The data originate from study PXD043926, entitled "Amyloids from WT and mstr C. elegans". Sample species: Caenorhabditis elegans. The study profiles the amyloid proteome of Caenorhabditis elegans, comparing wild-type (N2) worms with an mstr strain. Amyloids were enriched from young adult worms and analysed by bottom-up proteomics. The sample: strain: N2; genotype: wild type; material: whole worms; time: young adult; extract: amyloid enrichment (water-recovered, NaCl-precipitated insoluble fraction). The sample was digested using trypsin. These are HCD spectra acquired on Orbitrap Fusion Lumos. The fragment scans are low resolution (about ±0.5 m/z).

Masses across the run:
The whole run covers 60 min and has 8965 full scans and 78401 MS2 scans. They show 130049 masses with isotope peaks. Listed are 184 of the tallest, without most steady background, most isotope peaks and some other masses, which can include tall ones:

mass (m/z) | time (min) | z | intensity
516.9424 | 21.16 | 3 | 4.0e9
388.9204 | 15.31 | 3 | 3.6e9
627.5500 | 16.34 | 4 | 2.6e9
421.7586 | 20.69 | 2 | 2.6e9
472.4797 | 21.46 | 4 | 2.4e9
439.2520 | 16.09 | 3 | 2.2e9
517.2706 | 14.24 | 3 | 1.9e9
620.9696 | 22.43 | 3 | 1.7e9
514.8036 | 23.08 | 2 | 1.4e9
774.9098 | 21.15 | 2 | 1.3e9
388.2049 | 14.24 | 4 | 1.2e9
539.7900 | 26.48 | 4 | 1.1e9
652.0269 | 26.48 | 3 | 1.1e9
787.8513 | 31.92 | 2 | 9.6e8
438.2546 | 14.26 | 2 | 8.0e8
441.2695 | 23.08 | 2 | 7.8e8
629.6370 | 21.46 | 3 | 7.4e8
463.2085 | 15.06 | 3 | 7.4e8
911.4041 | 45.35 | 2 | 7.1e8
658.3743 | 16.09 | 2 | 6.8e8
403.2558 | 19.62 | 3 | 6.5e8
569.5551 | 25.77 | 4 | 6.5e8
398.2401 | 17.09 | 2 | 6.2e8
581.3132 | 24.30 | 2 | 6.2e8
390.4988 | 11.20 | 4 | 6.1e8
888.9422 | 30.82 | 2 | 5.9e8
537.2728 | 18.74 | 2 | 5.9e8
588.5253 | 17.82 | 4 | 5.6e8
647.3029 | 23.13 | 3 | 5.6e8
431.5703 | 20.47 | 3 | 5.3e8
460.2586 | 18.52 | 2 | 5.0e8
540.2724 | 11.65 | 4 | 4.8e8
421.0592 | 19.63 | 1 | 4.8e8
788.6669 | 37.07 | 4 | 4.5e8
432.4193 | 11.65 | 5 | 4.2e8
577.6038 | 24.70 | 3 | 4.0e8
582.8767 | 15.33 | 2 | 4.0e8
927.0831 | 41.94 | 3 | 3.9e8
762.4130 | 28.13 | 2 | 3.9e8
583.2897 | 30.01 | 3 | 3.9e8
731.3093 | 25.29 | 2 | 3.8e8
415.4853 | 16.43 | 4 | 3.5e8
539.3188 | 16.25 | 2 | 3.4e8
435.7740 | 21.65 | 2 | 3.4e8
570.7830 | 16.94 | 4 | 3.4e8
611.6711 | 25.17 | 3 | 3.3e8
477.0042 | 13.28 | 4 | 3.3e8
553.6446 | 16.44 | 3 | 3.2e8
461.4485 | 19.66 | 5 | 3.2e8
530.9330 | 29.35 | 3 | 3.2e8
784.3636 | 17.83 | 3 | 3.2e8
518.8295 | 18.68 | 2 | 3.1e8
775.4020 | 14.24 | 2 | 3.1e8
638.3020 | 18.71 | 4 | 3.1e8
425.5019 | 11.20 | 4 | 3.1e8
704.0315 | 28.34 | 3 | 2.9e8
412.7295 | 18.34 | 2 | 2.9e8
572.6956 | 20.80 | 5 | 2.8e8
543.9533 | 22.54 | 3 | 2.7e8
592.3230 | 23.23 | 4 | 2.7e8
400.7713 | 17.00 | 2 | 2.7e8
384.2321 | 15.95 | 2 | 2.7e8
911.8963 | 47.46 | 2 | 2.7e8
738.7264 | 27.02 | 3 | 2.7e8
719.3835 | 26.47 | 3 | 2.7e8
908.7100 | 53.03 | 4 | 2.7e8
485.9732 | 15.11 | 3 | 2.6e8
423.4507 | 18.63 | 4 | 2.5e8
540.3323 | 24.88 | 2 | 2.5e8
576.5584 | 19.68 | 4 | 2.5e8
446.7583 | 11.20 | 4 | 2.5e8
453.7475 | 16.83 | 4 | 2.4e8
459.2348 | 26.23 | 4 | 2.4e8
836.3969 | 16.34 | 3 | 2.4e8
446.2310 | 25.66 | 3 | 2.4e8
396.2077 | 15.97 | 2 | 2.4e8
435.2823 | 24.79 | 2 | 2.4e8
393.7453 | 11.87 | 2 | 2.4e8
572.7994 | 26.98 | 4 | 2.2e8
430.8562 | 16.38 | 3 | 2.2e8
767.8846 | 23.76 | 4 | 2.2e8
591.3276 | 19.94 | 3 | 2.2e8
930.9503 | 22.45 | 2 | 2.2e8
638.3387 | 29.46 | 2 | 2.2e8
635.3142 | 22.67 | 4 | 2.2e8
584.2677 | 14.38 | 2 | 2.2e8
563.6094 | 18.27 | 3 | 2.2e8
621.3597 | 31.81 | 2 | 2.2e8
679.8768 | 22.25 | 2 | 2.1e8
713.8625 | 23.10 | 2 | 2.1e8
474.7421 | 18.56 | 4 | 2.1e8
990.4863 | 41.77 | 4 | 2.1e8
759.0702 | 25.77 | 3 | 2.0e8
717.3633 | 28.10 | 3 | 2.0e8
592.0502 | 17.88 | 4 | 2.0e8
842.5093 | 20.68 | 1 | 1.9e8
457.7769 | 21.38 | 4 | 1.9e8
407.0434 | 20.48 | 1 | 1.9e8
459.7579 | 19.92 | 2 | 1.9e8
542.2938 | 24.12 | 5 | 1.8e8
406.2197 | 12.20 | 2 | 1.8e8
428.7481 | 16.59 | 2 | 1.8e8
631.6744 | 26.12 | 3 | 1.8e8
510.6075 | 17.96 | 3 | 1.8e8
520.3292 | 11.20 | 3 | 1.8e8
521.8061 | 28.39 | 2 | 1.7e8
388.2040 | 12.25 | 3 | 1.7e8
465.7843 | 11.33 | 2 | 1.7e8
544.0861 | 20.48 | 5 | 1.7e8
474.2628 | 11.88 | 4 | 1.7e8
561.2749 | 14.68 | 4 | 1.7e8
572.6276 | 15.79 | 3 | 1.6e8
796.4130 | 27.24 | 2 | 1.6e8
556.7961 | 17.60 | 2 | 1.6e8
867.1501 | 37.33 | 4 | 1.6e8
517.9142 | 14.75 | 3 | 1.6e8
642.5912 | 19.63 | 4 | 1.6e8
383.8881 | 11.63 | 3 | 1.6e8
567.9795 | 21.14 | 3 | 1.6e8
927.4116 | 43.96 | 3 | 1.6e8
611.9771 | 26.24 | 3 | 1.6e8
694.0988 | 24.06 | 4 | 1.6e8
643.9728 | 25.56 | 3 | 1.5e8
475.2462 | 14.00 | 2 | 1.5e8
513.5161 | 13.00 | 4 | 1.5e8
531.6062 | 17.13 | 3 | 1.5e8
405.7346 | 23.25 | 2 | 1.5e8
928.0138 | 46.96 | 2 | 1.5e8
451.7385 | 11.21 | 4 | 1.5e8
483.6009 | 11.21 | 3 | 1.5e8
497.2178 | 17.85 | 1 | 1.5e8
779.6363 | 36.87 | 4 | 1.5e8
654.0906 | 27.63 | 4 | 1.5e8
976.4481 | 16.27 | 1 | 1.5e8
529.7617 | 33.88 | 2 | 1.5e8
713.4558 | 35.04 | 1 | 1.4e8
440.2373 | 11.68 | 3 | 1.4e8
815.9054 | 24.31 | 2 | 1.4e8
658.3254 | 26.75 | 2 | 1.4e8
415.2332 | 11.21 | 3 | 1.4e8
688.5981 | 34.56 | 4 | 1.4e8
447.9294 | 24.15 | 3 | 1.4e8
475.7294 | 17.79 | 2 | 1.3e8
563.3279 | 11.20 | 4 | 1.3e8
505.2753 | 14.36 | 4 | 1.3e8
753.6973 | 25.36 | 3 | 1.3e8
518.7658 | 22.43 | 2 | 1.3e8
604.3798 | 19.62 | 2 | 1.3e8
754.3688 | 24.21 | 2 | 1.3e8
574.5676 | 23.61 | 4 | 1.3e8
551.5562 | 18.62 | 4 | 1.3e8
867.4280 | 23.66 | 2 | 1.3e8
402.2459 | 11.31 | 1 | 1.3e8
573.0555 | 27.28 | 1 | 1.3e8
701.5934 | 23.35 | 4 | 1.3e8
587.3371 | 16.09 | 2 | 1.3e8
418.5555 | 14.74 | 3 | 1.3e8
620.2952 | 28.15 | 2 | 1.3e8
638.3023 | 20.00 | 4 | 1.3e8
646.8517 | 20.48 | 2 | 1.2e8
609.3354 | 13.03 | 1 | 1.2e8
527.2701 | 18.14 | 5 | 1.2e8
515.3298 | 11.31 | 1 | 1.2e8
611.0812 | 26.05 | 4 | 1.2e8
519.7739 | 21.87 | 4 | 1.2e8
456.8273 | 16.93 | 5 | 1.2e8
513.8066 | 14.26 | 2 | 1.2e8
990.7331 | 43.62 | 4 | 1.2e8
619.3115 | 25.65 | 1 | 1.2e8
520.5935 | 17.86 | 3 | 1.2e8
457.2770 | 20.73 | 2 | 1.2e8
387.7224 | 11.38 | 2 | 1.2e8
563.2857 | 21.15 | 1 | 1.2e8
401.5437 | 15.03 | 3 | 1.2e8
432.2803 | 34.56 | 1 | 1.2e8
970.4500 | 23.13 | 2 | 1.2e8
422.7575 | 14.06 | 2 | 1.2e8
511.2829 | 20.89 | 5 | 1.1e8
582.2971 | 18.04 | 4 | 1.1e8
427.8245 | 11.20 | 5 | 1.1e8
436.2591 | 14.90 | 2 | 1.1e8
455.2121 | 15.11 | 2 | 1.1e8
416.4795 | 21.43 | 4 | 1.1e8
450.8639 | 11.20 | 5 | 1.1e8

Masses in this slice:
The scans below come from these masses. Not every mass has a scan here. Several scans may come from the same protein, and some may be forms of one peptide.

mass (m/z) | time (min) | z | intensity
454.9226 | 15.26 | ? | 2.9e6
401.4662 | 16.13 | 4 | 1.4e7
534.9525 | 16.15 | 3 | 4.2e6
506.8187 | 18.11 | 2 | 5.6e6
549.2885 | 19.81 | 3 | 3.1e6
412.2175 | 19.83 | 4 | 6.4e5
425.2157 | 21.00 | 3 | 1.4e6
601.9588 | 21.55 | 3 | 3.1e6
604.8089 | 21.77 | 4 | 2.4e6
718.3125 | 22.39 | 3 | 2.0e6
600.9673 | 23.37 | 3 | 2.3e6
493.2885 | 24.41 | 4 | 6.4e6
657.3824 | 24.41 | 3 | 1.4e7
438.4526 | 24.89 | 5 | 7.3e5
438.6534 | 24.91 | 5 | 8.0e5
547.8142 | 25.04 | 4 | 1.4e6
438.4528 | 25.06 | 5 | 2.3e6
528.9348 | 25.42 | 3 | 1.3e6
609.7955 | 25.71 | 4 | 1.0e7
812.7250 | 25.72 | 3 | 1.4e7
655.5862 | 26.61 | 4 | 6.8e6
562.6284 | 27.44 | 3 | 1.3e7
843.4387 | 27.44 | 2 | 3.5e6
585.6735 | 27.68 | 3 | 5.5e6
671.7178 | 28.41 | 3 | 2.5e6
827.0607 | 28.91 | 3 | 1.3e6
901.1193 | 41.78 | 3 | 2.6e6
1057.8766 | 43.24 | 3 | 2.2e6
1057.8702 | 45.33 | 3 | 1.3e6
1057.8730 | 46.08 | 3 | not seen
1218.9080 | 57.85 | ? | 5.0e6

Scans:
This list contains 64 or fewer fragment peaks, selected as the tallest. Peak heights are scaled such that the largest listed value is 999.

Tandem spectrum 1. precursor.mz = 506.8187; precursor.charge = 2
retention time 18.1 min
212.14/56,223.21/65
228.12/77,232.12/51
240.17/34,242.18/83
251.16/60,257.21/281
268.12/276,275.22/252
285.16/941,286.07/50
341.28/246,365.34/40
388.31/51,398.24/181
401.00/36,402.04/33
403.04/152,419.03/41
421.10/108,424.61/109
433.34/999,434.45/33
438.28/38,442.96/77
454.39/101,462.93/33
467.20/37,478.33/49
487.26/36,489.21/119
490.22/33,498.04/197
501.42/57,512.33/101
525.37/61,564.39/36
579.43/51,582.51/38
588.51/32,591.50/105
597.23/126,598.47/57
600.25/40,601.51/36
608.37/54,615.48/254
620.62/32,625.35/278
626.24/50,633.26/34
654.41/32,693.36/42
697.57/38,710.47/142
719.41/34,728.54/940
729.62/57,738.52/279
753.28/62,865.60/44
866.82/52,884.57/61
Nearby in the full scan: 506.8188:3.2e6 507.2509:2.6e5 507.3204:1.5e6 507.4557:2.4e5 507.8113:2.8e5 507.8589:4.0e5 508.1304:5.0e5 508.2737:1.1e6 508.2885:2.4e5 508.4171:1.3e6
Ions assigned: {"y2": 275.22, "y3": 388.31, "y4": 501.42, "y5": 615.48, "y6": 728.54, "y7": 865.60, "y7(2+)": 433.34, "b2": 285.16, "b3": 398.24, "b4": 512.33, "b5": 625.35, "b6": 738.52, "b2-NH3": 268.12, "b5-NH3": 608.37, "a2 or y2-H2O": 257.21, "a6 or y6-H2O": 710.47, "precursor-H2O(2+)": 498.04, "b5 13C": 626.24, "y6 13C": 729.62}
Best match: FHINLLKK (prob. 99%)
From: 32 kDa GBP (lec-2, Q20684)

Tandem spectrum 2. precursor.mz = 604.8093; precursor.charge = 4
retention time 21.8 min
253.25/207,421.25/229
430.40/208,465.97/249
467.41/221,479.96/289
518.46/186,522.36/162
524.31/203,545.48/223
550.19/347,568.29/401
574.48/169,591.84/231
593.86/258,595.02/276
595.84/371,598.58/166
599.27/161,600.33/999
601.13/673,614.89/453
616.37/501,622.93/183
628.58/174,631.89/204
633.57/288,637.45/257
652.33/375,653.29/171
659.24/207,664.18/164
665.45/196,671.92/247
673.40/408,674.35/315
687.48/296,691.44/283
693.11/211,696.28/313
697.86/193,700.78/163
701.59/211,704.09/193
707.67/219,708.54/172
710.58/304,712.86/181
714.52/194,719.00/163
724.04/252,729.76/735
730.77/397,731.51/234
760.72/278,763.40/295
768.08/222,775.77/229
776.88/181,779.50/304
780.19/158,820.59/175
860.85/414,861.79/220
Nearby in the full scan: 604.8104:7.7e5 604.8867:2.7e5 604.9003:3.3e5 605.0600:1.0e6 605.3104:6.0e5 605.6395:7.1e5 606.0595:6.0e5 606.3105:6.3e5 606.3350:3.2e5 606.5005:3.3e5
Ions assigned: {"y6": 616.37, "y7": 763.40, "y11(2+)": 622.93, "y12(2+)": 673.40, "y13(2+)": 729.76, "y14(2+)": 779.50, "y15(2+)": 860.85, "b2": 253.25, "b5": 568.29, "b6": 696.28, "b7(2+)": 430.40, "b8(2+)": 479.96, "b12(2+)": 712.86, "precursor-H2O(4+)": 600.33}
Best match: HDDVTKYVITHDKTFPDGVTK (prob. 99%)
From: Small ribosomal subunit protein eS6 (rps-6, Q9NEN6)

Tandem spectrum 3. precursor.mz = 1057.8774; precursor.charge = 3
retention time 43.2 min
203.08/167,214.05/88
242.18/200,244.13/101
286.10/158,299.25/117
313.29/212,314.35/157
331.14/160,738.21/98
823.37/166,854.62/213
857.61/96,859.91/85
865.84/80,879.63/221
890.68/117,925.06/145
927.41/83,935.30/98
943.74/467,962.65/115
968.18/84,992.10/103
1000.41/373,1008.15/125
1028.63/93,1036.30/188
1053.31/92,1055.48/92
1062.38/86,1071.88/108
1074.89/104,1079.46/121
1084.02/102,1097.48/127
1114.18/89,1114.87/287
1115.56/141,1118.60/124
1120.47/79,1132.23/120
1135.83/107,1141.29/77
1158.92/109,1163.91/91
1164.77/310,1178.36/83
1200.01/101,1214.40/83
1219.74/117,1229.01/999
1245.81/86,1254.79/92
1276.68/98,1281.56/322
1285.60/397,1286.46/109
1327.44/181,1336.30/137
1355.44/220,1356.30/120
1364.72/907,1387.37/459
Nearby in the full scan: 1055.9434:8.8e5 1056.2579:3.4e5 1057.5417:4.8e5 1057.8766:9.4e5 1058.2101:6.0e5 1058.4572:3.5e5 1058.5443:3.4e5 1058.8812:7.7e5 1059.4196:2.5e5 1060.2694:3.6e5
Ions assigned: {"y2": 203.08, "y3": 331.14, "y11": 1115.56, "b15(2+)": 823.37, "b18(2+)": 1000.41, "b21(2+)": 1114.87, "b22(2+)": 1164.77, "b23(2+)": 1229.01, "b25(2+)": 1336.30, "b26(2+)": 1364.72, "b24-H2O(2+)": 1276.68, "b17(2+) or y9": 943.74, "y13 or b24(2+)": 1285.60}
Best match: FASYAHRLSPDEVN[+0.9840]GLQIGGDVEITGIQLA (prob. 75%); else FASYAHRLSPDEVNGLQIGGDVEITGIQLA picked at isotope +1 (prob. 15%)
Deamidation and a 13C precursor both add about 1 Da.
From: 32 kDa GBP (lec-2, Q20684)

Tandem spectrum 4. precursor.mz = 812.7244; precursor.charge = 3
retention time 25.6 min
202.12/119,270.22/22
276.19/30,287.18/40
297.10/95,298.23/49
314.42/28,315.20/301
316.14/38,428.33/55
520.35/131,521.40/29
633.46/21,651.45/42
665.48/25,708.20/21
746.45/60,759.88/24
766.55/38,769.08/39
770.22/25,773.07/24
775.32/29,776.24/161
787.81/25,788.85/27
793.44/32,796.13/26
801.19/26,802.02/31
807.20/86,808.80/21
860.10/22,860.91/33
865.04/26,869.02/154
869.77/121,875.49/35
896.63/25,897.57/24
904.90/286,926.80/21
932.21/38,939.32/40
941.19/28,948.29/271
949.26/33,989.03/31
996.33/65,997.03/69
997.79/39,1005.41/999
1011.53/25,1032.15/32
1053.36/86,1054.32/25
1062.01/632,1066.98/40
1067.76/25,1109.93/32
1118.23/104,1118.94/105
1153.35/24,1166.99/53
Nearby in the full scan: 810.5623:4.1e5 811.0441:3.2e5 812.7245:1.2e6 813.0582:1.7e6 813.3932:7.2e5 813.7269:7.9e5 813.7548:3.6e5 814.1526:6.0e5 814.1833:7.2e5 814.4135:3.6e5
Ions assigned: {"y2": 276.19, "y4": 520.35, "y5": 651.45, "y13(2+)": 776.24, "y14(2+)": 869.02, "y15(2+)": 904.90, "y16(2+)": 948.29, "y17(2+)": 1005.41, "y19(2+)": 1118.23, "b2": 202.12, "b3": 315.20, "b4": 428.33, "y5-H2O": 633.46, "b3-H2O": 297.10, "a3": 287.18, "precursor-H2O(3+)": 807.20, "y4 13C": 521.40}
Best match: NSLINSAWGNEEREGKMPFEK (prob. 99%)
From: 32 kDa GBP (lec-2, Q20684)

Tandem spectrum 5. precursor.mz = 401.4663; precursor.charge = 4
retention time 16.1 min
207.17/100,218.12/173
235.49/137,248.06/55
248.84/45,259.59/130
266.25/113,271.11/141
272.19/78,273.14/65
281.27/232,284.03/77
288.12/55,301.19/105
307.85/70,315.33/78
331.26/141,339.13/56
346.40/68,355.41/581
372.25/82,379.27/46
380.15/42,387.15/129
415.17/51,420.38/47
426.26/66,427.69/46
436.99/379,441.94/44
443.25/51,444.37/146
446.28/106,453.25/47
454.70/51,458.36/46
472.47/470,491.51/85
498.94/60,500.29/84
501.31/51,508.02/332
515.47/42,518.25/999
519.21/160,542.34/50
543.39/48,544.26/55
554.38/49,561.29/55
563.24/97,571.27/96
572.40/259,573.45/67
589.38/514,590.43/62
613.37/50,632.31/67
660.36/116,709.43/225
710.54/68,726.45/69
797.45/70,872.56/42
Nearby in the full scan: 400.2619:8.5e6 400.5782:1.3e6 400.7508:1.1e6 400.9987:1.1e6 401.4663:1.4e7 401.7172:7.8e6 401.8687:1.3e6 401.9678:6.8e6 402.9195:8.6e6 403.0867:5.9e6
Ions assigned: {"y2": 218.12, "y3": 331.26, "y4": 444.37, "y5": 572.40, "y6": 709.43, "y6(2+)": 355.41, "y7": 872.56, "y7(2+)": 436.99, "y8(2+)": 472.47, "y9(2+)": 508.02, "y13(3+)": 491.51, "b2": 288.12, "b4": 518.25, "b4(2+)": 259.59, "b5": 589.38, "b6": 660.36, "y5-H2O": 554.38, "b2-NH3": 271.11, "b4-H2O": 500.29, "b5-H2O or b10-H2O(2+)": 571.27, "b4 13C": 519.21, "y5 13C": 573.45, "b5 13C": 590.43, "y6 13C": 710.54}
Best match: MRDDAAAYHKLLAK (prob. 99%)
From: Small ribosomal subunit protein eS6 (rps-6, Q9NEN6)

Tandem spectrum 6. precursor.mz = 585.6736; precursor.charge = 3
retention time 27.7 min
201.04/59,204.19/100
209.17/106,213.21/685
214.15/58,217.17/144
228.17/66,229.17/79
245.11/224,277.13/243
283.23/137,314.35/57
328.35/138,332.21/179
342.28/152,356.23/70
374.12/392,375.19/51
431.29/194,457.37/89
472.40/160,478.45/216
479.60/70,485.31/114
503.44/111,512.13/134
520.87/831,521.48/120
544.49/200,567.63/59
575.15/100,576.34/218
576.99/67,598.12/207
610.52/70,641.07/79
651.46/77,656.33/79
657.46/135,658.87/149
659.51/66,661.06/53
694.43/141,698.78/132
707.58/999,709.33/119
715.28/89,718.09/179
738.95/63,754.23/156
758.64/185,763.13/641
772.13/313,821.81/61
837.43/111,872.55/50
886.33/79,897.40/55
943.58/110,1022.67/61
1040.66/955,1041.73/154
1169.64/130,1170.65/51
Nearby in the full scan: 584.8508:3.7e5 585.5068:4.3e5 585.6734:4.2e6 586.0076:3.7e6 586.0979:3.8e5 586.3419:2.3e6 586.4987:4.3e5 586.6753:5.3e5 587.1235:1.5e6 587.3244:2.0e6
Ions assigned: {"y2": 204.19, "y3": 332.21, "y4": 431.29, "y5": 544.49, "y6": 657.46, "y7": 758.64, "y9": 943.58, "y9(2+)": 472.40, "y10": 1040.66, "y10(2+)": 520.87, "y11": 1169.64, "y12(2+)": 658.87, "y13(2+)": 707.58, "y14(2+)": 772.13, "y15(2+)": 821.81, "b2": 213.21, "b3": 342.28, "b6": 715.28, "y10-H2O": 1022.67, "y14-H2O(2+)": 763.13, "y10 13C": 1041.73, "y11 13C": 1170.65}
Best match: LVEPFEPGQTLIVKGK (prob. 99%)
From: 32 kDa GBP (lec-2, Q20684)

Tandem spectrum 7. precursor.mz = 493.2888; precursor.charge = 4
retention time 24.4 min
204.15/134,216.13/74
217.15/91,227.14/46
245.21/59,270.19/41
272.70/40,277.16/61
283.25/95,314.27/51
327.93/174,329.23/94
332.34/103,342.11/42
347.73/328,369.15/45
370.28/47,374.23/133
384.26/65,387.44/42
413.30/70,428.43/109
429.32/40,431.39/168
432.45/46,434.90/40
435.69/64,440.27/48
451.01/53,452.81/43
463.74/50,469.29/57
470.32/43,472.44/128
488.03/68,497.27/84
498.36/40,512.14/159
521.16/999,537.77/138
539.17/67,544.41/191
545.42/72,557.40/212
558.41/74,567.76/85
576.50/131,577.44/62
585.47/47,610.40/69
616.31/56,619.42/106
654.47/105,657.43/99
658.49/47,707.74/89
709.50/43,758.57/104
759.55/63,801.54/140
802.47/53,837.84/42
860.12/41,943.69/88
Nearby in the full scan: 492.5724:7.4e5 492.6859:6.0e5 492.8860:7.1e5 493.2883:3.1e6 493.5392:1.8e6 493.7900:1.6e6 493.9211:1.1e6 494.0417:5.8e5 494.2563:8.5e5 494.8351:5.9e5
Against scan 6, the neutral mass is about 215.13 Da heavier. Recurring here: that scan's y3, y4, y5, y7, y9, y9(2+), y10(2+) and y13(2+). Moved by the same mass: that scan's b2 to 428.43 (b4 here), b3 to 557.40 (b5 here).
Ions assigned: {"y2": 204.15, "y3": 332.34, "y4": 431.39, "y5": 544.41, "y7": 758.57, "y9": 943.69, "y9(2+)": 472.44, "y10(2+)": 521.16, "y10(3+)": 347.73, "y11(2+)": 585.47, "y13(2+)": 707.74, "b3": 329.23, "b4": 428.43, "b5": 557.40, "b6": 654.47, "b6(2+)": 327.93, "b7": 801.54, "y3-H2O": 314.27, "y11-H2O(2+)": 576.50, "b12(2+) or y6": 657.43, "b4 13C": 429.32, "y4 13C": 432.45, "y5 13C": 545.42, "b5 13C": 558.41, "y7 13C": 759.55, "b7 13C": 802.47}
Best match: SKLVEPFEPGQTLIVKGK (prob. 99%)
From: 32 kDa GBP (lec-2, Q20684)

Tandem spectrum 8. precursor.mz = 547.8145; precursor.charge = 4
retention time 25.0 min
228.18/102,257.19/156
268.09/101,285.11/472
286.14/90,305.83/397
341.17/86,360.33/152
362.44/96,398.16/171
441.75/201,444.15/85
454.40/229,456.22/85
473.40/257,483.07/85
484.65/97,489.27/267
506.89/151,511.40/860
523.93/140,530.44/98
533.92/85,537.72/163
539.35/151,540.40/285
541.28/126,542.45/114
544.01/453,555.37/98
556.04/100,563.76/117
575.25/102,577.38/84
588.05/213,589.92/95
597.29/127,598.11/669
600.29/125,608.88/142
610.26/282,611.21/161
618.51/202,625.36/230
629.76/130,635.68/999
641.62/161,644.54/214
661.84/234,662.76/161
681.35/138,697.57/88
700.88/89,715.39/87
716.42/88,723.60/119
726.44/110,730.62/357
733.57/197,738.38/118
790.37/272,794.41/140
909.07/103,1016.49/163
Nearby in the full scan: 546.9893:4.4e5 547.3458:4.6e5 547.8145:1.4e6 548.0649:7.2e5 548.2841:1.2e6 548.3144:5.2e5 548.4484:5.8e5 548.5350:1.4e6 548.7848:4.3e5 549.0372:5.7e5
Against scan 1, the neutral mass is about 1175.61 Da heavier. Recurring here: that scan's b2, b3, b5 and b6.
Ions assigned: {"y4": 473.40, "y5": 610.26, "y5(2+)": 305.83, "y7": 794.41, "y8(2+)": 454.40, "y10(2+)": 540.40, "y11(2+)": 598.11, "y12(2+)": 661.84, "y17(3+)": 635.68, "b2": 285.11, "b3": 398.16, "b5": 625.36, "b6": 738.38, "b9(2+)": 555.37, "b11(2+)": 641.62, "b13(2+)": 733.57, "y4-NH3": 456.22}
Best match: FHINLLKKN[+0.9840]GDIALHLNAR (prob. 95%)
From: 32 kDa GBP (lec-2, Q20684)

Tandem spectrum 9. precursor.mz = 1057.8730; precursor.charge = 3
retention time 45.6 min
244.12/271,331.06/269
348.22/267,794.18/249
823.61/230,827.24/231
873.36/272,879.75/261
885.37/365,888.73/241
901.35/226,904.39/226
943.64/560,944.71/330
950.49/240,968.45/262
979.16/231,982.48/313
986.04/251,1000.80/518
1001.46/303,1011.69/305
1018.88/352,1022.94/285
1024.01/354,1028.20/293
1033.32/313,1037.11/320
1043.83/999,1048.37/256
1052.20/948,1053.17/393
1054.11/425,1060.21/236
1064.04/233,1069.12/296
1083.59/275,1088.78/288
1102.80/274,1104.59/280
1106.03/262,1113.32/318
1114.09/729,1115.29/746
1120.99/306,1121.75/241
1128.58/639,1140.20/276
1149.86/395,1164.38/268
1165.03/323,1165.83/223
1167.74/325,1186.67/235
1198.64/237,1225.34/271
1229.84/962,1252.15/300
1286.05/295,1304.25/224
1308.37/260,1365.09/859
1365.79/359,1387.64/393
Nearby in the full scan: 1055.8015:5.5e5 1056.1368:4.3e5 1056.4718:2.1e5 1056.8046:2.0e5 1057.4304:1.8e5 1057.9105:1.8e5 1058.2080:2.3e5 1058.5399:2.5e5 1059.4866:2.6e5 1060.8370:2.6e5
Ions assigned: none made
Best match: no confident match

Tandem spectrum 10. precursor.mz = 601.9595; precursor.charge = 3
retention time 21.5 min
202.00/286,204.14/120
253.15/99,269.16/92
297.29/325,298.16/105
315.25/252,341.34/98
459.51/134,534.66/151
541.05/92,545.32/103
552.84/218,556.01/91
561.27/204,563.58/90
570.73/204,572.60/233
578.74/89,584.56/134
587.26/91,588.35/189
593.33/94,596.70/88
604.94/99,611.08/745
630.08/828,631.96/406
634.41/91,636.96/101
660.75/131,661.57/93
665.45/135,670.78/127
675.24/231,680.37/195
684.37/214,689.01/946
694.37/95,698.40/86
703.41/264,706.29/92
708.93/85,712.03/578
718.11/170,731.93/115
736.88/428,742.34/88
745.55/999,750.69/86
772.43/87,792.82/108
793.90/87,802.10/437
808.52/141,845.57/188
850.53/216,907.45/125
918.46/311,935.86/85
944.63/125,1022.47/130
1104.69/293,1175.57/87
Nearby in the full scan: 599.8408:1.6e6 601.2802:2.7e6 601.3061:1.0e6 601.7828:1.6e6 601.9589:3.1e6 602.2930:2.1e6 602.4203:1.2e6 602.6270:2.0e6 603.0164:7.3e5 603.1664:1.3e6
Compared with scan 4, the neutral mass is about 632.29 Da lighter. Shared peaks include scan 4's b2. Moved by the same mass, divided by the ion's charge: scan 4's y14(2+) to 552.84 (y9(2+) here), y15(2+) to 588.35 (y10(2+) here), y16(2+) to 631.96 (y11(2+) here), y17(2+) to 689.01 (y12(2+) here), y19(2+) to 802.10 (y14(2+) here).
Ions assigned: {"y2": 204.14, "y8": 918.46, "y9": 1104.69, "y9(2+)": 552.84, "y10": 1175.57, "y10(2+)": 588.35, "y11(2+)": 631.96, "y12(2+)": 689.01, "y13(2+)": 745.55, "y14(2+)": 802.10, "y15(2+)": 845.57, "b2": 202.00, "b3-H2O": 297.29, "b3 or y3-H2O": 315.25}
Best match: NSLINSAWGNEEREGK (prob. 99%)
From: 32 kDa GBP (lec-2, Q20684)

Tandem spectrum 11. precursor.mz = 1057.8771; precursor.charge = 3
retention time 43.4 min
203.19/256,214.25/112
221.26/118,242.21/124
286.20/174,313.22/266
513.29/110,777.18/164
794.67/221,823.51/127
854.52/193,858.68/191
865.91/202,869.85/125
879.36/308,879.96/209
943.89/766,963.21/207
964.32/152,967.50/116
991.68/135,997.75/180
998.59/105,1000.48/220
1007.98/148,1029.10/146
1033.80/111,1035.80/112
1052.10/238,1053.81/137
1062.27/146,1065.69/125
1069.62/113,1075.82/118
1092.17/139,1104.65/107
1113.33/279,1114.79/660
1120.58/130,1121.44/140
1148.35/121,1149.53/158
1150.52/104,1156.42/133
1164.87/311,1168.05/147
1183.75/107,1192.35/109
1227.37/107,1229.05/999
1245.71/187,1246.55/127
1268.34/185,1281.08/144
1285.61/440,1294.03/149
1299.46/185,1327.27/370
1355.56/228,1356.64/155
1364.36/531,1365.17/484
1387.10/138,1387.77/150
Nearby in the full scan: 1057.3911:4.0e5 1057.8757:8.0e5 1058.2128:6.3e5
Ions assigned: {"y2": 203.19, "b11": 1245.71, "b15(2+)": 823.51, "b16(2+)": 879.96, "b18(2+)": 1000.48, "b19(2+)": 1029.10, "b21(2+)": 1114.79, "b22(2+)": 1164.87, "b23(2+)": 1229.05, "y3-H2O": 313.22, "b18-H2O(2+)": 991.68, "b25-H2O(2+)": 1327.27, "b17(2+) or y9": 943.89, "y13 or b24(2+)": 1285.61, "precursor-H2O(3+)": 1052.10, "b11 13C": 1246.55}
Best match: FASYAHRLSPDEVN[+0.9840]GLQIGGDVEITGIQLA (prob. 70%); else FASYAHRLSPDEVNGLQIGGDVEITGIQLA picked at isotope +1 (prob. 15%)
Deamidation and a 13C precursor both add about 1 Da.
From: 32 kDa GBP (lec-2, Q20684), if the peptide is right

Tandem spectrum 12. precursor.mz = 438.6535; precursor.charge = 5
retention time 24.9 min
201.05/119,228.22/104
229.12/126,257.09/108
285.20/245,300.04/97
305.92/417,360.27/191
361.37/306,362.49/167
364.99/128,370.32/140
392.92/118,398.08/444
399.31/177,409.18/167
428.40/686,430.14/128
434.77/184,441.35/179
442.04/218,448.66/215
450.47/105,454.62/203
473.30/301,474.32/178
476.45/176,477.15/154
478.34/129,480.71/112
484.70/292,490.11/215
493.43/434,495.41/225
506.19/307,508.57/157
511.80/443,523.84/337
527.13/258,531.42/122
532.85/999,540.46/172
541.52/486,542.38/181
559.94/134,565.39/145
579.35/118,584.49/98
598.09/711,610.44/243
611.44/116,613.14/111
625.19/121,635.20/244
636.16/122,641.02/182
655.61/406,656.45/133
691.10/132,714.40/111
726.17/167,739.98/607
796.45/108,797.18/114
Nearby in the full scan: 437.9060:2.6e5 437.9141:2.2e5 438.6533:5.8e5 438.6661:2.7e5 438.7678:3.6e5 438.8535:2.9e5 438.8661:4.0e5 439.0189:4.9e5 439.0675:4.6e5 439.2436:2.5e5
Ions assigned: {"y3": 360.27, "y4": 473.30, "y5": 610.44, "y5(2+)": 305.92, "y9(2+)": 511.80, "y10(2+)": 540.46, "y11(2+)": 598.09, "y13(2+)": 726.17, "b2": 285.20, "a2 or b4(2+)": 257.09, "b3 or y7(2+)": 398.08, "y5 13C": 611.44}
Best match: FHINLLKKN[+0.9840]GDIALHLNAR picked at isotope +1 (prob. 85%); else FHINLLKKNGDIALHLN[+0.9840]AR picked at isotope +1 (prob. 5%)
From: 32 kDa GBP (lec-2, Q20684)

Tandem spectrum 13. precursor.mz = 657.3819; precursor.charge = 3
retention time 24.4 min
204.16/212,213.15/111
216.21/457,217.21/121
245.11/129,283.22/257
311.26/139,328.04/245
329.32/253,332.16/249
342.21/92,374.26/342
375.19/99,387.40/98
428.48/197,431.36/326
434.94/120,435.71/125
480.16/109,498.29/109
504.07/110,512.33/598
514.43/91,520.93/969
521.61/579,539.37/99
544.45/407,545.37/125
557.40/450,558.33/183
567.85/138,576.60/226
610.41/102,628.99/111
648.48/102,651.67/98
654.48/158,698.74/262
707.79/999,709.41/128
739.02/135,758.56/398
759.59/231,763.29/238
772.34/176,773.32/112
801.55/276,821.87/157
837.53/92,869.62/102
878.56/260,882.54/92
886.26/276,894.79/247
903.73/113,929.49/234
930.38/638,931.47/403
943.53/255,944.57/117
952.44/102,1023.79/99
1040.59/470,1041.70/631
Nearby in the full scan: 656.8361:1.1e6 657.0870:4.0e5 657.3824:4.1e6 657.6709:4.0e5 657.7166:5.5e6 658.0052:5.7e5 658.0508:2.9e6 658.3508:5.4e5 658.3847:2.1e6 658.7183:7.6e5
The same neutral mass as scan 7, at another charge and at about the same time. Recurring here: scan 7's y2, y3, y4, y5, y7, y9, y10(2+) and y13(2+).
Ions assigned: {"y2": 204.16, "y3": 332.16, "y4": 431.36, "y5": 544.45, "y7": 758.56, "y9": 943.53, "y10": 1040.59, "y10(2+)": 520.93, "y13(2+)": 707.79, "y14(2+)": 772.34, "y15(2+)": 821.87, "b2": 216.21, "b3": 329.32, "b4": 428.48, "b5": 557.40, "b6": 654.48, "b7": 801.55, "b8": 930.38, "b9(2+)": 514.43, "b3-H2O": 311.26, "b5-H2O": 539.37, "b17-H2O(2+)": 903.73, "precursor-H2O(3+)": 651.67, "y5 13C": 545.37, "b5 13C": 558.33, "y7 13C": 759.59, "b8 13C": 931.47, "y9 13C": 944.57}
Best match: SKLVEPFEPGQTLIVKGK (prob. 99%)
From: 32 kDa GBP (lec-2, Q20684)

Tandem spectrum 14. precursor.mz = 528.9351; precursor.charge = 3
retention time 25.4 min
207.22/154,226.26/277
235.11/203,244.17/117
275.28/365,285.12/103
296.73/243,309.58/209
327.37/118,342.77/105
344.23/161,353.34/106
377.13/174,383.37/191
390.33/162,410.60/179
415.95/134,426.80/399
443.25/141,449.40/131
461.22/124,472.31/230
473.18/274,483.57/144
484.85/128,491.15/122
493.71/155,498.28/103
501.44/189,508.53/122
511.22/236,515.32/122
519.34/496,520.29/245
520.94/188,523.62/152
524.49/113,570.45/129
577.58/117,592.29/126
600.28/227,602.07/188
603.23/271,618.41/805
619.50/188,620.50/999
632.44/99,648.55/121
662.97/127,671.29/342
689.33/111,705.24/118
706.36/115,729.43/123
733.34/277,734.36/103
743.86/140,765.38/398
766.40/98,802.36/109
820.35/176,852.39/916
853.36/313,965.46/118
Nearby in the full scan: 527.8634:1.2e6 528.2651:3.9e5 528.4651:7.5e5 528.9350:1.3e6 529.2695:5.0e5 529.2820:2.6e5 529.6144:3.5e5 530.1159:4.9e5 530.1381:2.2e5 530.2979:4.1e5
Ions assigned: {"y2": 275.28, "y3": 390.33, "y4": 519.34, "y5": 618.41, "y6": 765.38, "y6(2+)": 383.37, "y7": 852.39, "y7(2+)": 426.80, "y8": 965.46, "y8(2+)": 483.57, "y11(2+)": 671.29, "b2": 244.17, "b4": 473.18, "b6": 733.34, "b7": 820.35, "b5-NH3": 603.23, "b7-H2O": 802.36, "a5": 592.29, "y5 13C": 619.50, "b6 13C": 734.36, "y6 13C": 766.40, "y7 13C": 853.36}
Best match: DKNDFISFVEDKK (prob. 99%)
From: Thioredoxin-related transmembrane protein 1 (dpy-11, G5EC91)

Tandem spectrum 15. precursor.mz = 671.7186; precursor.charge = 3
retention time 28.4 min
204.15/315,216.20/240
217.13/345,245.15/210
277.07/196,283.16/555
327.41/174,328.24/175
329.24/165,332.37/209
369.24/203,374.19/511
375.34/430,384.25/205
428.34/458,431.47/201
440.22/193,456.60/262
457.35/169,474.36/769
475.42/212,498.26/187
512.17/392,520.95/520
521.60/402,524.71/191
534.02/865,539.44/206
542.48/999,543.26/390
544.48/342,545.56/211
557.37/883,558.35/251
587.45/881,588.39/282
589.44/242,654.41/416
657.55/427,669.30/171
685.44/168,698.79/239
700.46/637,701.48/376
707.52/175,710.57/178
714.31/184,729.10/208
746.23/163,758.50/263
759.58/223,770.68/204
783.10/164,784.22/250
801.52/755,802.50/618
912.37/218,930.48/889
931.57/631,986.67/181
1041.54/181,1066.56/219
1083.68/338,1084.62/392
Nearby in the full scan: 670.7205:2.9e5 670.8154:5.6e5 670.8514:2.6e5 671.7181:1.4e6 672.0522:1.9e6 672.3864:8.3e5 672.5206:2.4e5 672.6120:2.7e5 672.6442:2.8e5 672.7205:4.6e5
Against scan 7, the neutral mass is about 43.01 Da heavier. Recurring here: that scan's b4, b5, b6 and y2. Shifted by that mass, divided by the ion's charge: that scan's y4 to 474.36, y5 to 587.45, y9 to 986.67, y10(2+) to 542.48, y13(2+) to 729.10.
Ions assigned: {"y2": 204.15, "y4": 474.36, "y5": 587.45, "y6": 700.46, "y9": 986.67, "y10": 1083.68, "y10(2+)": 542.48, "y13(2+)": 729.10, "b2": 216.20, "b4": 428.34, "b5": 557.37, "b6": 654.41, "b8": 930.48, "b10": 1084.62, "b12(2+)": 657.55, "b14(2+)": 770.68, "b5-H2O": 539.44, "b10-H2O": 1066.56, "y7 or b7": 801.52, "y4 13C": 475.42, "b5 13C": 558.35, "y5 13C": 588.39, "y6 13C": 701.48, "b8 13C": 931.57}
Best match: SKLVEPFEPGQTLIVK[+43.0058]GK (prob. 90%)
From: 32 kDa GBP (lec-2, Q20684)

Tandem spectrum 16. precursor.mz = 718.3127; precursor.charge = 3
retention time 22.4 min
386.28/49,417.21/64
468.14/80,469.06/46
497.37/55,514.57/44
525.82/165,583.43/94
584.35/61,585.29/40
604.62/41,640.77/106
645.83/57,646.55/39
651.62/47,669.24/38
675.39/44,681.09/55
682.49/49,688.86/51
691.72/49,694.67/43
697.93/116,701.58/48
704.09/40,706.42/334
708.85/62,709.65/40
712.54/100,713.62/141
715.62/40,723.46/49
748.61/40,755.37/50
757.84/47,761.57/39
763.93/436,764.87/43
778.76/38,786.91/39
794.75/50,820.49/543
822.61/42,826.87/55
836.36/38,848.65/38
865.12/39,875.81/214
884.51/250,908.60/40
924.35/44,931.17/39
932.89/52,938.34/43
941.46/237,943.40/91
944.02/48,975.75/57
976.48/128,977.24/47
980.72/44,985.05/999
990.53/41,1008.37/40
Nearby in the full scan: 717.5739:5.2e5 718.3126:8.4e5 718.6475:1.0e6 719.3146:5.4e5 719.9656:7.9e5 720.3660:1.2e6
Ions assigned: {"y3": 417.21, "y7(2+)": 468.14, "y8(2+)": 525.82, "y9(2+)": 583.43, "y10(2+)": 640.77, "y11(2+)": 706.42, "y12(2+)": 763.93, "y13(2+)": 820.49, "y14(2+)": 884.51, "y15(2+)": 941.46, "y16(2+)": 985.05, "b4": 386.28, "y14-NH3(2+) or y14-H2O(2+)": 875.81, "precursor-H2O(3+)": 712.54}
Best match: ALSNQIDMDDDRC[+57.0215]SDLER (prob. 99%)
From: Isoform c of Tropomyosin isoforms c/e (lev-11, Q27249-2)

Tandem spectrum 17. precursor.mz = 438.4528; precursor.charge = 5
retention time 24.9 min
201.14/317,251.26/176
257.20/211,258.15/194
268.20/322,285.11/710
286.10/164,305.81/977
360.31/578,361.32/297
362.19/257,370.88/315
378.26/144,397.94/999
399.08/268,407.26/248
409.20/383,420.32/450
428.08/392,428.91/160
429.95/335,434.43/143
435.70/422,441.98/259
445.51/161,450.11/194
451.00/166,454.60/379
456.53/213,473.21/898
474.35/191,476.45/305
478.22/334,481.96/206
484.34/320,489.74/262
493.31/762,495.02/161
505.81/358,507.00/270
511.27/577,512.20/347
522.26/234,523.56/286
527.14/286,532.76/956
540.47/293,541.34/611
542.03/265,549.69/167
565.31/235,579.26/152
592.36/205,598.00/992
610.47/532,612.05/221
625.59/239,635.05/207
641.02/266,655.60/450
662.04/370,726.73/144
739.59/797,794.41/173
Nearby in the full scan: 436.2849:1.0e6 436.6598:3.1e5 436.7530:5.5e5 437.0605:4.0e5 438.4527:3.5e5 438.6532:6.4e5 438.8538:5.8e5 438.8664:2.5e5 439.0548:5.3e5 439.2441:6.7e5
Same neutral mass as scan 8, at another charge and at about the same time. The peaks in common include scan 8's b2, y4, y7, y10(2+), y11(2+) and y12(2+).
Ions assigned: {"y3": 360.31, "y4": 473.21, "y7": 794.41, "y10(2+)": 540.47, "y11(2+)": 598.00, "y12(2+)": 662.04, "b2": 285.11, "b11(3+)": 428.08, "y5 or b16(3+)": 610.47, "y4 13C": 474.35}
Best match: FHINLLKKN[+0.9840]GDIALHLNAR (prob. 90%)
From: 32 kDa GBP (lec-2, Q20684)

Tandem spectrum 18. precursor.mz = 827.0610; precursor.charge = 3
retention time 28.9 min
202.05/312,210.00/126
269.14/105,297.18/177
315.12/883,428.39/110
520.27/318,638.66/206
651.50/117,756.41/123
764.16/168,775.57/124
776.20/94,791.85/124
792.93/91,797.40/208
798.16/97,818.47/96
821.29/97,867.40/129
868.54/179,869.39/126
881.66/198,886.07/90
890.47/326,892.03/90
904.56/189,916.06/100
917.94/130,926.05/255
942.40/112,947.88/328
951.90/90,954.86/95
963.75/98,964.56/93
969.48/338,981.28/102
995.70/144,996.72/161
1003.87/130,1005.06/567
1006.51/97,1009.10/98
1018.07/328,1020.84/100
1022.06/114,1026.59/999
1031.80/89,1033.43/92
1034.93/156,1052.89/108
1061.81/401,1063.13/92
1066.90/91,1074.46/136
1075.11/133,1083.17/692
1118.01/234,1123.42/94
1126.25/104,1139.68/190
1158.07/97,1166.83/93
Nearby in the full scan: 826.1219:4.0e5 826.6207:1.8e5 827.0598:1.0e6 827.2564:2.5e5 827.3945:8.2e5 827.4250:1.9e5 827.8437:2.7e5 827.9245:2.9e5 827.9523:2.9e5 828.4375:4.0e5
Against scan 4, this peptide measures about 43.01 Da heavier. Recurring here: scan 4's b2, b3, b4 and y4. Moved by the same mass, divided by the ion's charge: that scan's y13(2+) to 797.40, y14(2+) to 890.47, y15(2+) to 926.05, y16(2+) to 969.48, y17(2+) to 1026.59.
Ions assigned: {"y4": 520.27, "y13(2+)": 797.40, "y14(2+)": 890.47, "y15(2+)": 926.05, "y16(2+)": 969.48, "y17(2+)": 1026.59, "y18(2+)": 1083.17, "y19(2+)": 1139.68, "b2": 202.05, "b3": 315.12, "b4": 428.39, "b3-H2O": 297.18, "precursor-H2O(3+)": 821.29}
Best match: NSLINSAWGNEEREGK[+43.0058]MPFEK (prob. 55%)
From: 32 kDa GBP (lec-2, Q20684), if the peptide is right

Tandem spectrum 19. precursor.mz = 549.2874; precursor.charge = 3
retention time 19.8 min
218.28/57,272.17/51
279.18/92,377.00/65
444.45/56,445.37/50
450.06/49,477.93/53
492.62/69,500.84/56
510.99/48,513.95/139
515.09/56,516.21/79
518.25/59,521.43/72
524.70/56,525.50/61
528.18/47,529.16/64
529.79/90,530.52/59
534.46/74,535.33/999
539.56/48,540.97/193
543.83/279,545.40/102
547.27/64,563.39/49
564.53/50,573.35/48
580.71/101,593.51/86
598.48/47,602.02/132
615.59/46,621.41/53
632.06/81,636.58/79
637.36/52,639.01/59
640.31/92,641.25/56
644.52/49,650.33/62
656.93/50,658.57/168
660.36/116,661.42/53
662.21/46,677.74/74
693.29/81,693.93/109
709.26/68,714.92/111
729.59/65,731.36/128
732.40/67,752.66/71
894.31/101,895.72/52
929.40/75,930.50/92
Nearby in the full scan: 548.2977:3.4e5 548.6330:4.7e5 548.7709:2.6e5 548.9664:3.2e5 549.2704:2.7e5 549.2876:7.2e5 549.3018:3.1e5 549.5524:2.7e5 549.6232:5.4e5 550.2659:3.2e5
Relative to scan 5, the neutral mass is about 43.00 Da heavier. Recurring here: scan 5's b4, b6, y2 and y4. Shifted by that mass, divided by the ion's charge: that scan's y5 to 615.59, y9(2+) to 529.79.
Ions assigned: {"y2": 218.28, "y4": 444.45, "y5": 615.59, "y9(2+)": 529.79, "b4": 518.25, "b6": 660.36, "b7": 731.36, "b8": 894.31, "b10(2+)": 602.02, "b11(2+)": 658.57, "b12(2+)": 714.92, "b6 13C": 661.42, "b7 13C": 732.40}
Best match: MRDDAAAYHK[+43.0058]LLAK (prob. 90%)
From: Small ribosomal subunit protein eS6 (rps-6, Q9NEN6)

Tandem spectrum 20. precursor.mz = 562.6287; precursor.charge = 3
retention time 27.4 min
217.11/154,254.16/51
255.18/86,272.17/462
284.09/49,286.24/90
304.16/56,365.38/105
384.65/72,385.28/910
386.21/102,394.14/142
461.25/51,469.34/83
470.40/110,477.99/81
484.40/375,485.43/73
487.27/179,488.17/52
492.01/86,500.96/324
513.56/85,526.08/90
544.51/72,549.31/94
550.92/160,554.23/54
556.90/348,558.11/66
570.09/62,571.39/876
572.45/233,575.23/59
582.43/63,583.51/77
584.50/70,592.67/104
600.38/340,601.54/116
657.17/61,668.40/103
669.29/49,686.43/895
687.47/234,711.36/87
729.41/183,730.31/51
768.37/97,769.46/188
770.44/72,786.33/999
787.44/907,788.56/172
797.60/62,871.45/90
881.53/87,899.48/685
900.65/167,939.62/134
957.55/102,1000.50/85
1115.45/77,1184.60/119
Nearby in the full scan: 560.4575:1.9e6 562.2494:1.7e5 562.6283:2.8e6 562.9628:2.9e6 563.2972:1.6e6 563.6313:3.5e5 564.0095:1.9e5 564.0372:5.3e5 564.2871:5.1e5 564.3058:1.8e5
Ions assigned: {"y2": 272.17, "y3": 385.28, "y4": 484.40, "y5": 571.39, "y5(2+)": 286.24, "y6": 686.43, "y7": 787.44, "y9": 957.55, "b5": 487.27, "b7": 729.41, "b7(2+)": 365.38, "b8": 786.33, "b9": 899.48, "b10": 1000.50, "b10(2+)": 500.96, "b11": 1115.45, "y2-H2O": 254.16, "y2-NH3": 255.18, "y6-H2O": 668.40, "y7-H2O": 769.46, "b3-NH3": 284.09, "b6-H2O": 582.43, "b7-H2O": 711.36, "b8-H2O": 768.37, "b8-H2O(2+)": 384.65, "b10-H2O(2+)": 492.01, "b11-H2O(2+)": 549.31, "b12-H2O": 1184.60, "b8(2+) or y7(2+)": 394.14, "b6 or y11(2+)": 600.38, "precursor-H2O(3+)": 556.90, "y3 13C": 386.21, "y4 13C": 485.43, "b5 13C": 488.17, "y5 13C": 572.45, "y6-H2O 13C": 669.29, "y6 13C": 687.47, "b7 13C": 730.31, "y7 13C": 788.56}
Best match: KGDGEIEGLTDSVLPR (prob. 99%)
From: Small ribosomal subunit protein eS6 (rps-6, Q9NEN6)

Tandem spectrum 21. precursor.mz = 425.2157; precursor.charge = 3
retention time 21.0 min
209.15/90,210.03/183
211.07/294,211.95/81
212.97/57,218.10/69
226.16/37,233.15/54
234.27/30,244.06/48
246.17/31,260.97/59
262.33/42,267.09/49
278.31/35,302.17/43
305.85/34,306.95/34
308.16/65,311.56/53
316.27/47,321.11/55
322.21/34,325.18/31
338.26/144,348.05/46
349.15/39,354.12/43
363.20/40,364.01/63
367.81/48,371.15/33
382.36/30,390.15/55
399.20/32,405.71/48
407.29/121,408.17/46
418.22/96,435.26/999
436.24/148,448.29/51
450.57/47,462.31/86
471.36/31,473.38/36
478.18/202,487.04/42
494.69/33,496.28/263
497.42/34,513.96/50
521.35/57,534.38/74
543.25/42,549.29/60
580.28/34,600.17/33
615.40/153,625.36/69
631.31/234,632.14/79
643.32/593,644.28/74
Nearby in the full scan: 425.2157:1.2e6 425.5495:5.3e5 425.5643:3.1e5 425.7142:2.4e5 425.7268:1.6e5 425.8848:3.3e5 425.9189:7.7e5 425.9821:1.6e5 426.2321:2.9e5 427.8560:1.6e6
Ions assigned: {"y2": 338.26, "y3": 435.26, "y4": 534.38, "y5": 631.31, "b2": 209.15, "b5": 496.28, "b6": 643.32, "y3-NH3": 418.22, "b4-H2O": 407.29, "b4-H2O 13C": 408.17, "y3 13C": 436.24, "b5 13C": 497.42, "y5 13C": 632.14, "b6 13C": 644.28}
Best match: AHESAFPVPYR (prob. 99%)
From: 32 kDa GBP (lec-2, Q20684)

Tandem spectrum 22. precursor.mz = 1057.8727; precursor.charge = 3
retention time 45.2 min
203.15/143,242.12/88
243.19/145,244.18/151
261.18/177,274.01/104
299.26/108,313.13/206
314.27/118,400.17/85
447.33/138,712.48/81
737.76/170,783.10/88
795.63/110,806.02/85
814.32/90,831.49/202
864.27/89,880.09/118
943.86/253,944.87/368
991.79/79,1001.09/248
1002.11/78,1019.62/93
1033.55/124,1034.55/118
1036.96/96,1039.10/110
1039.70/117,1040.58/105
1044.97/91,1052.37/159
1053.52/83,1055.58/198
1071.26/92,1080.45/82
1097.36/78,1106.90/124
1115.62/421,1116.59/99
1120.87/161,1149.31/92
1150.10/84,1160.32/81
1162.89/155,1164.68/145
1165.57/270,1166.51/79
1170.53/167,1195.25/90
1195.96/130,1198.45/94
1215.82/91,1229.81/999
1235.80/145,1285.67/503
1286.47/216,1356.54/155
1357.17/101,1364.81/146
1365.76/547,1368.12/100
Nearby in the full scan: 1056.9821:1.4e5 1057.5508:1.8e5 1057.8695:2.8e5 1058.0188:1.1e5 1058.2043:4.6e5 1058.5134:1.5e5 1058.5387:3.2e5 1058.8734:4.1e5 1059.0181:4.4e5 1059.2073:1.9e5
Ions assigned: {"y2": 203.15, "y11": 1115.62, "y13": 1285.67, "b9": 1033.55, "b16(2+)": 880.09, "b22(2+)": 1164.68, "b26(2+)": 1364.81, "y3-H2O": 313.13, "y11-H2O": 1097.36, "b18-H2O(2+)": 991.79, "y11 13C": 1116.59, "y13 13C": 1286.47}
Best match: FASYAHRLSPDEVN[+0.9840]GLQIGGDVEITGIQLA (prob. 30%)
From: 32 kDa GBP (lec-2, Q20684), if the peptide is right

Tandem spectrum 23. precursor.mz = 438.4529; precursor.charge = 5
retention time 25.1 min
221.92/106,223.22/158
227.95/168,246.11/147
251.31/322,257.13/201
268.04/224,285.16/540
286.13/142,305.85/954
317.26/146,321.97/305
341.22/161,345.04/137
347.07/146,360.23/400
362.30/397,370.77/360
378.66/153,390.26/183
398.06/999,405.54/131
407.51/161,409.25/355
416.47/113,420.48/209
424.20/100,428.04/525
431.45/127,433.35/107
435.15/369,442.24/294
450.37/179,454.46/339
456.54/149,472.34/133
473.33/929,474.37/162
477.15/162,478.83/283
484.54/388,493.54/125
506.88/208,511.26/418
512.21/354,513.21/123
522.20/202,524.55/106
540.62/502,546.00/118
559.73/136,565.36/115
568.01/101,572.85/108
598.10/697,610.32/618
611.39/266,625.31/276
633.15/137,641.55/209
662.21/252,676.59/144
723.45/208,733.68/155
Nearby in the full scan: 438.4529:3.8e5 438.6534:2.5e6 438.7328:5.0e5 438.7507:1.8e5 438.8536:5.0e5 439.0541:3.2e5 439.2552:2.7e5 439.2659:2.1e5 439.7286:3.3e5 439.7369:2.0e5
The same precursor as scan 17 and at about the same time. The peaks in common include that scan's b2, b11(3+), y3, y4 and y10(2+).
Ions assigned: {"y2": 246.11, "y3": 360.23, "y4": 473.33, "y5": 610.32, "y5(2+)": 305.85, "y6": 723.45, "y6(2+)": 362.30, "y8(2+)": 454.46, "y10(2+)": 540.62, "y13(3+)": 484.54, "b2": 285.16, "b5": 625.31, "b9(3+)": 370.77, "b11(2+)": 641.55, "b11(3+)": 428.04, "b13(2+)": 733.68, "y11(2+) or y16(3+)": 598.10, "precursor-H2O(5+)": 435.15, "y4 13C": 474.37, "y5 13C": 611.39}
Best match: FHINLLKKN[+0.9840]GDIALHLNAR (prob. 90%)
From: 32 kDa GBP (lec-2, Q20684)

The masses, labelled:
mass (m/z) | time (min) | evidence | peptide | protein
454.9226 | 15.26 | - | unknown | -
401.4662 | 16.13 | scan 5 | MRDDAAAYHKLLAK | rps-6
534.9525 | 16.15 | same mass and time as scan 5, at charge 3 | MRDDAAAYHKLLAK | rps-6
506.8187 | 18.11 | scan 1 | FHINLLKK | lec-2
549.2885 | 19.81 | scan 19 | MRDDAAAYHK[+43.0058]LLAK | rps-6
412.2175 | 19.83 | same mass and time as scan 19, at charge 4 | MRDDAAAYHK[+43.0058]LLAK | rps-6
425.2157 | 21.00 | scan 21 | AHESAFPVPYR | lec-2
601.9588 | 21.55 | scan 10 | NSLINSAWGNEEREGK | lec-2
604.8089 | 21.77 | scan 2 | HDDVTKYVITHDKTFPDGVTK | rps-6
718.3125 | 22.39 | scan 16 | ALSNQIDMDDDRC[+57.0215]SDLER | lev-11
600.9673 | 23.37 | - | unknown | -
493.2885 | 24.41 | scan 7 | SKLVEPFEPGQTLIVKGK | lec-2
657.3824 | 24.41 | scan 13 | SKLVEPFEPGQTLIVKGK | lec-2
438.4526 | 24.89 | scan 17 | FHINLLKKN[+0.9840]GDIALHLNAR | lec-2
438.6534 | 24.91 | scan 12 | FHINLLKKN[+0.9840]GDIALHLNAR picked at isotope +1 | lec-2
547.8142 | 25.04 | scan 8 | FHINLLKKN[+0.9840]GDIALHLNAR | lec-2
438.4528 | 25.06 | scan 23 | FHINLLKKN[+0.9840]GDIALHLNAR | lec-2
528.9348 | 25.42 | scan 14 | DKNDFISFVEDKK | dpy-11
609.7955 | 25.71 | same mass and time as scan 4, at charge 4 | NSLINSAWGNEEREGKMPFEK | lec-2
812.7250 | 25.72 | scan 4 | NSLINSAWGNEEREGKMPFEK | lec-2
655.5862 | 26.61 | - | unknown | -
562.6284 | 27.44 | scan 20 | KGDGEIEGLTDSVLPR | rps-6
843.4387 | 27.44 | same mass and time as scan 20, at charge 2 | KGDGEIEGLTDSVLPR | rps-6
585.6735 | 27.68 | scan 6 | LVEPFEPGQTLIVKGK | lec-2
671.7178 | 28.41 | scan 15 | SKLVEPFEPGQTLIVK[+43.0058]GK | lec-2
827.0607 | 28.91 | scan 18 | NSLINSAWGNEEREGK[+43.0058]MPFEK (uncertain) | lec-2, if the peptide is right
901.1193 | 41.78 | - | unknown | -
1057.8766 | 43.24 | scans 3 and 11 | FASYAHRLSPDEVN[+0.9840]GLQIGGDVEITGIQLA (uncertain) | lec-2
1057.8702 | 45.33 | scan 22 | FASYAHRLSPDEVN[+0.9840]GLQIGGDVEITGIQLA (only a guess) | lec-2, if the peptide is right
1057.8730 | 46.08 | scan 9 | unknown | -
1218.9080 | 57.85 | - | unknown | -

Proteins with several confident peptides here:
- Scans 1, 3, 4, 6, 7, 8, 10, 12, 13, 15, 17, 21 and 23: 8 peptides of 32 kDa GBP (lec-2, Q20684). These scans cover residues 969-997, 1145-1163, 1172-1192 and 1216-1245 of its 1245 residues. Scans 11, 18 and 22 may belong here too.
- Scans 2, 5, 19 and 20: 3 peptides of Small ribosomal subunit protein eS6 (rps-6, Q9NEN6). These scans cover residues 116-131, 150-170 and 202-215 of its 246 residues.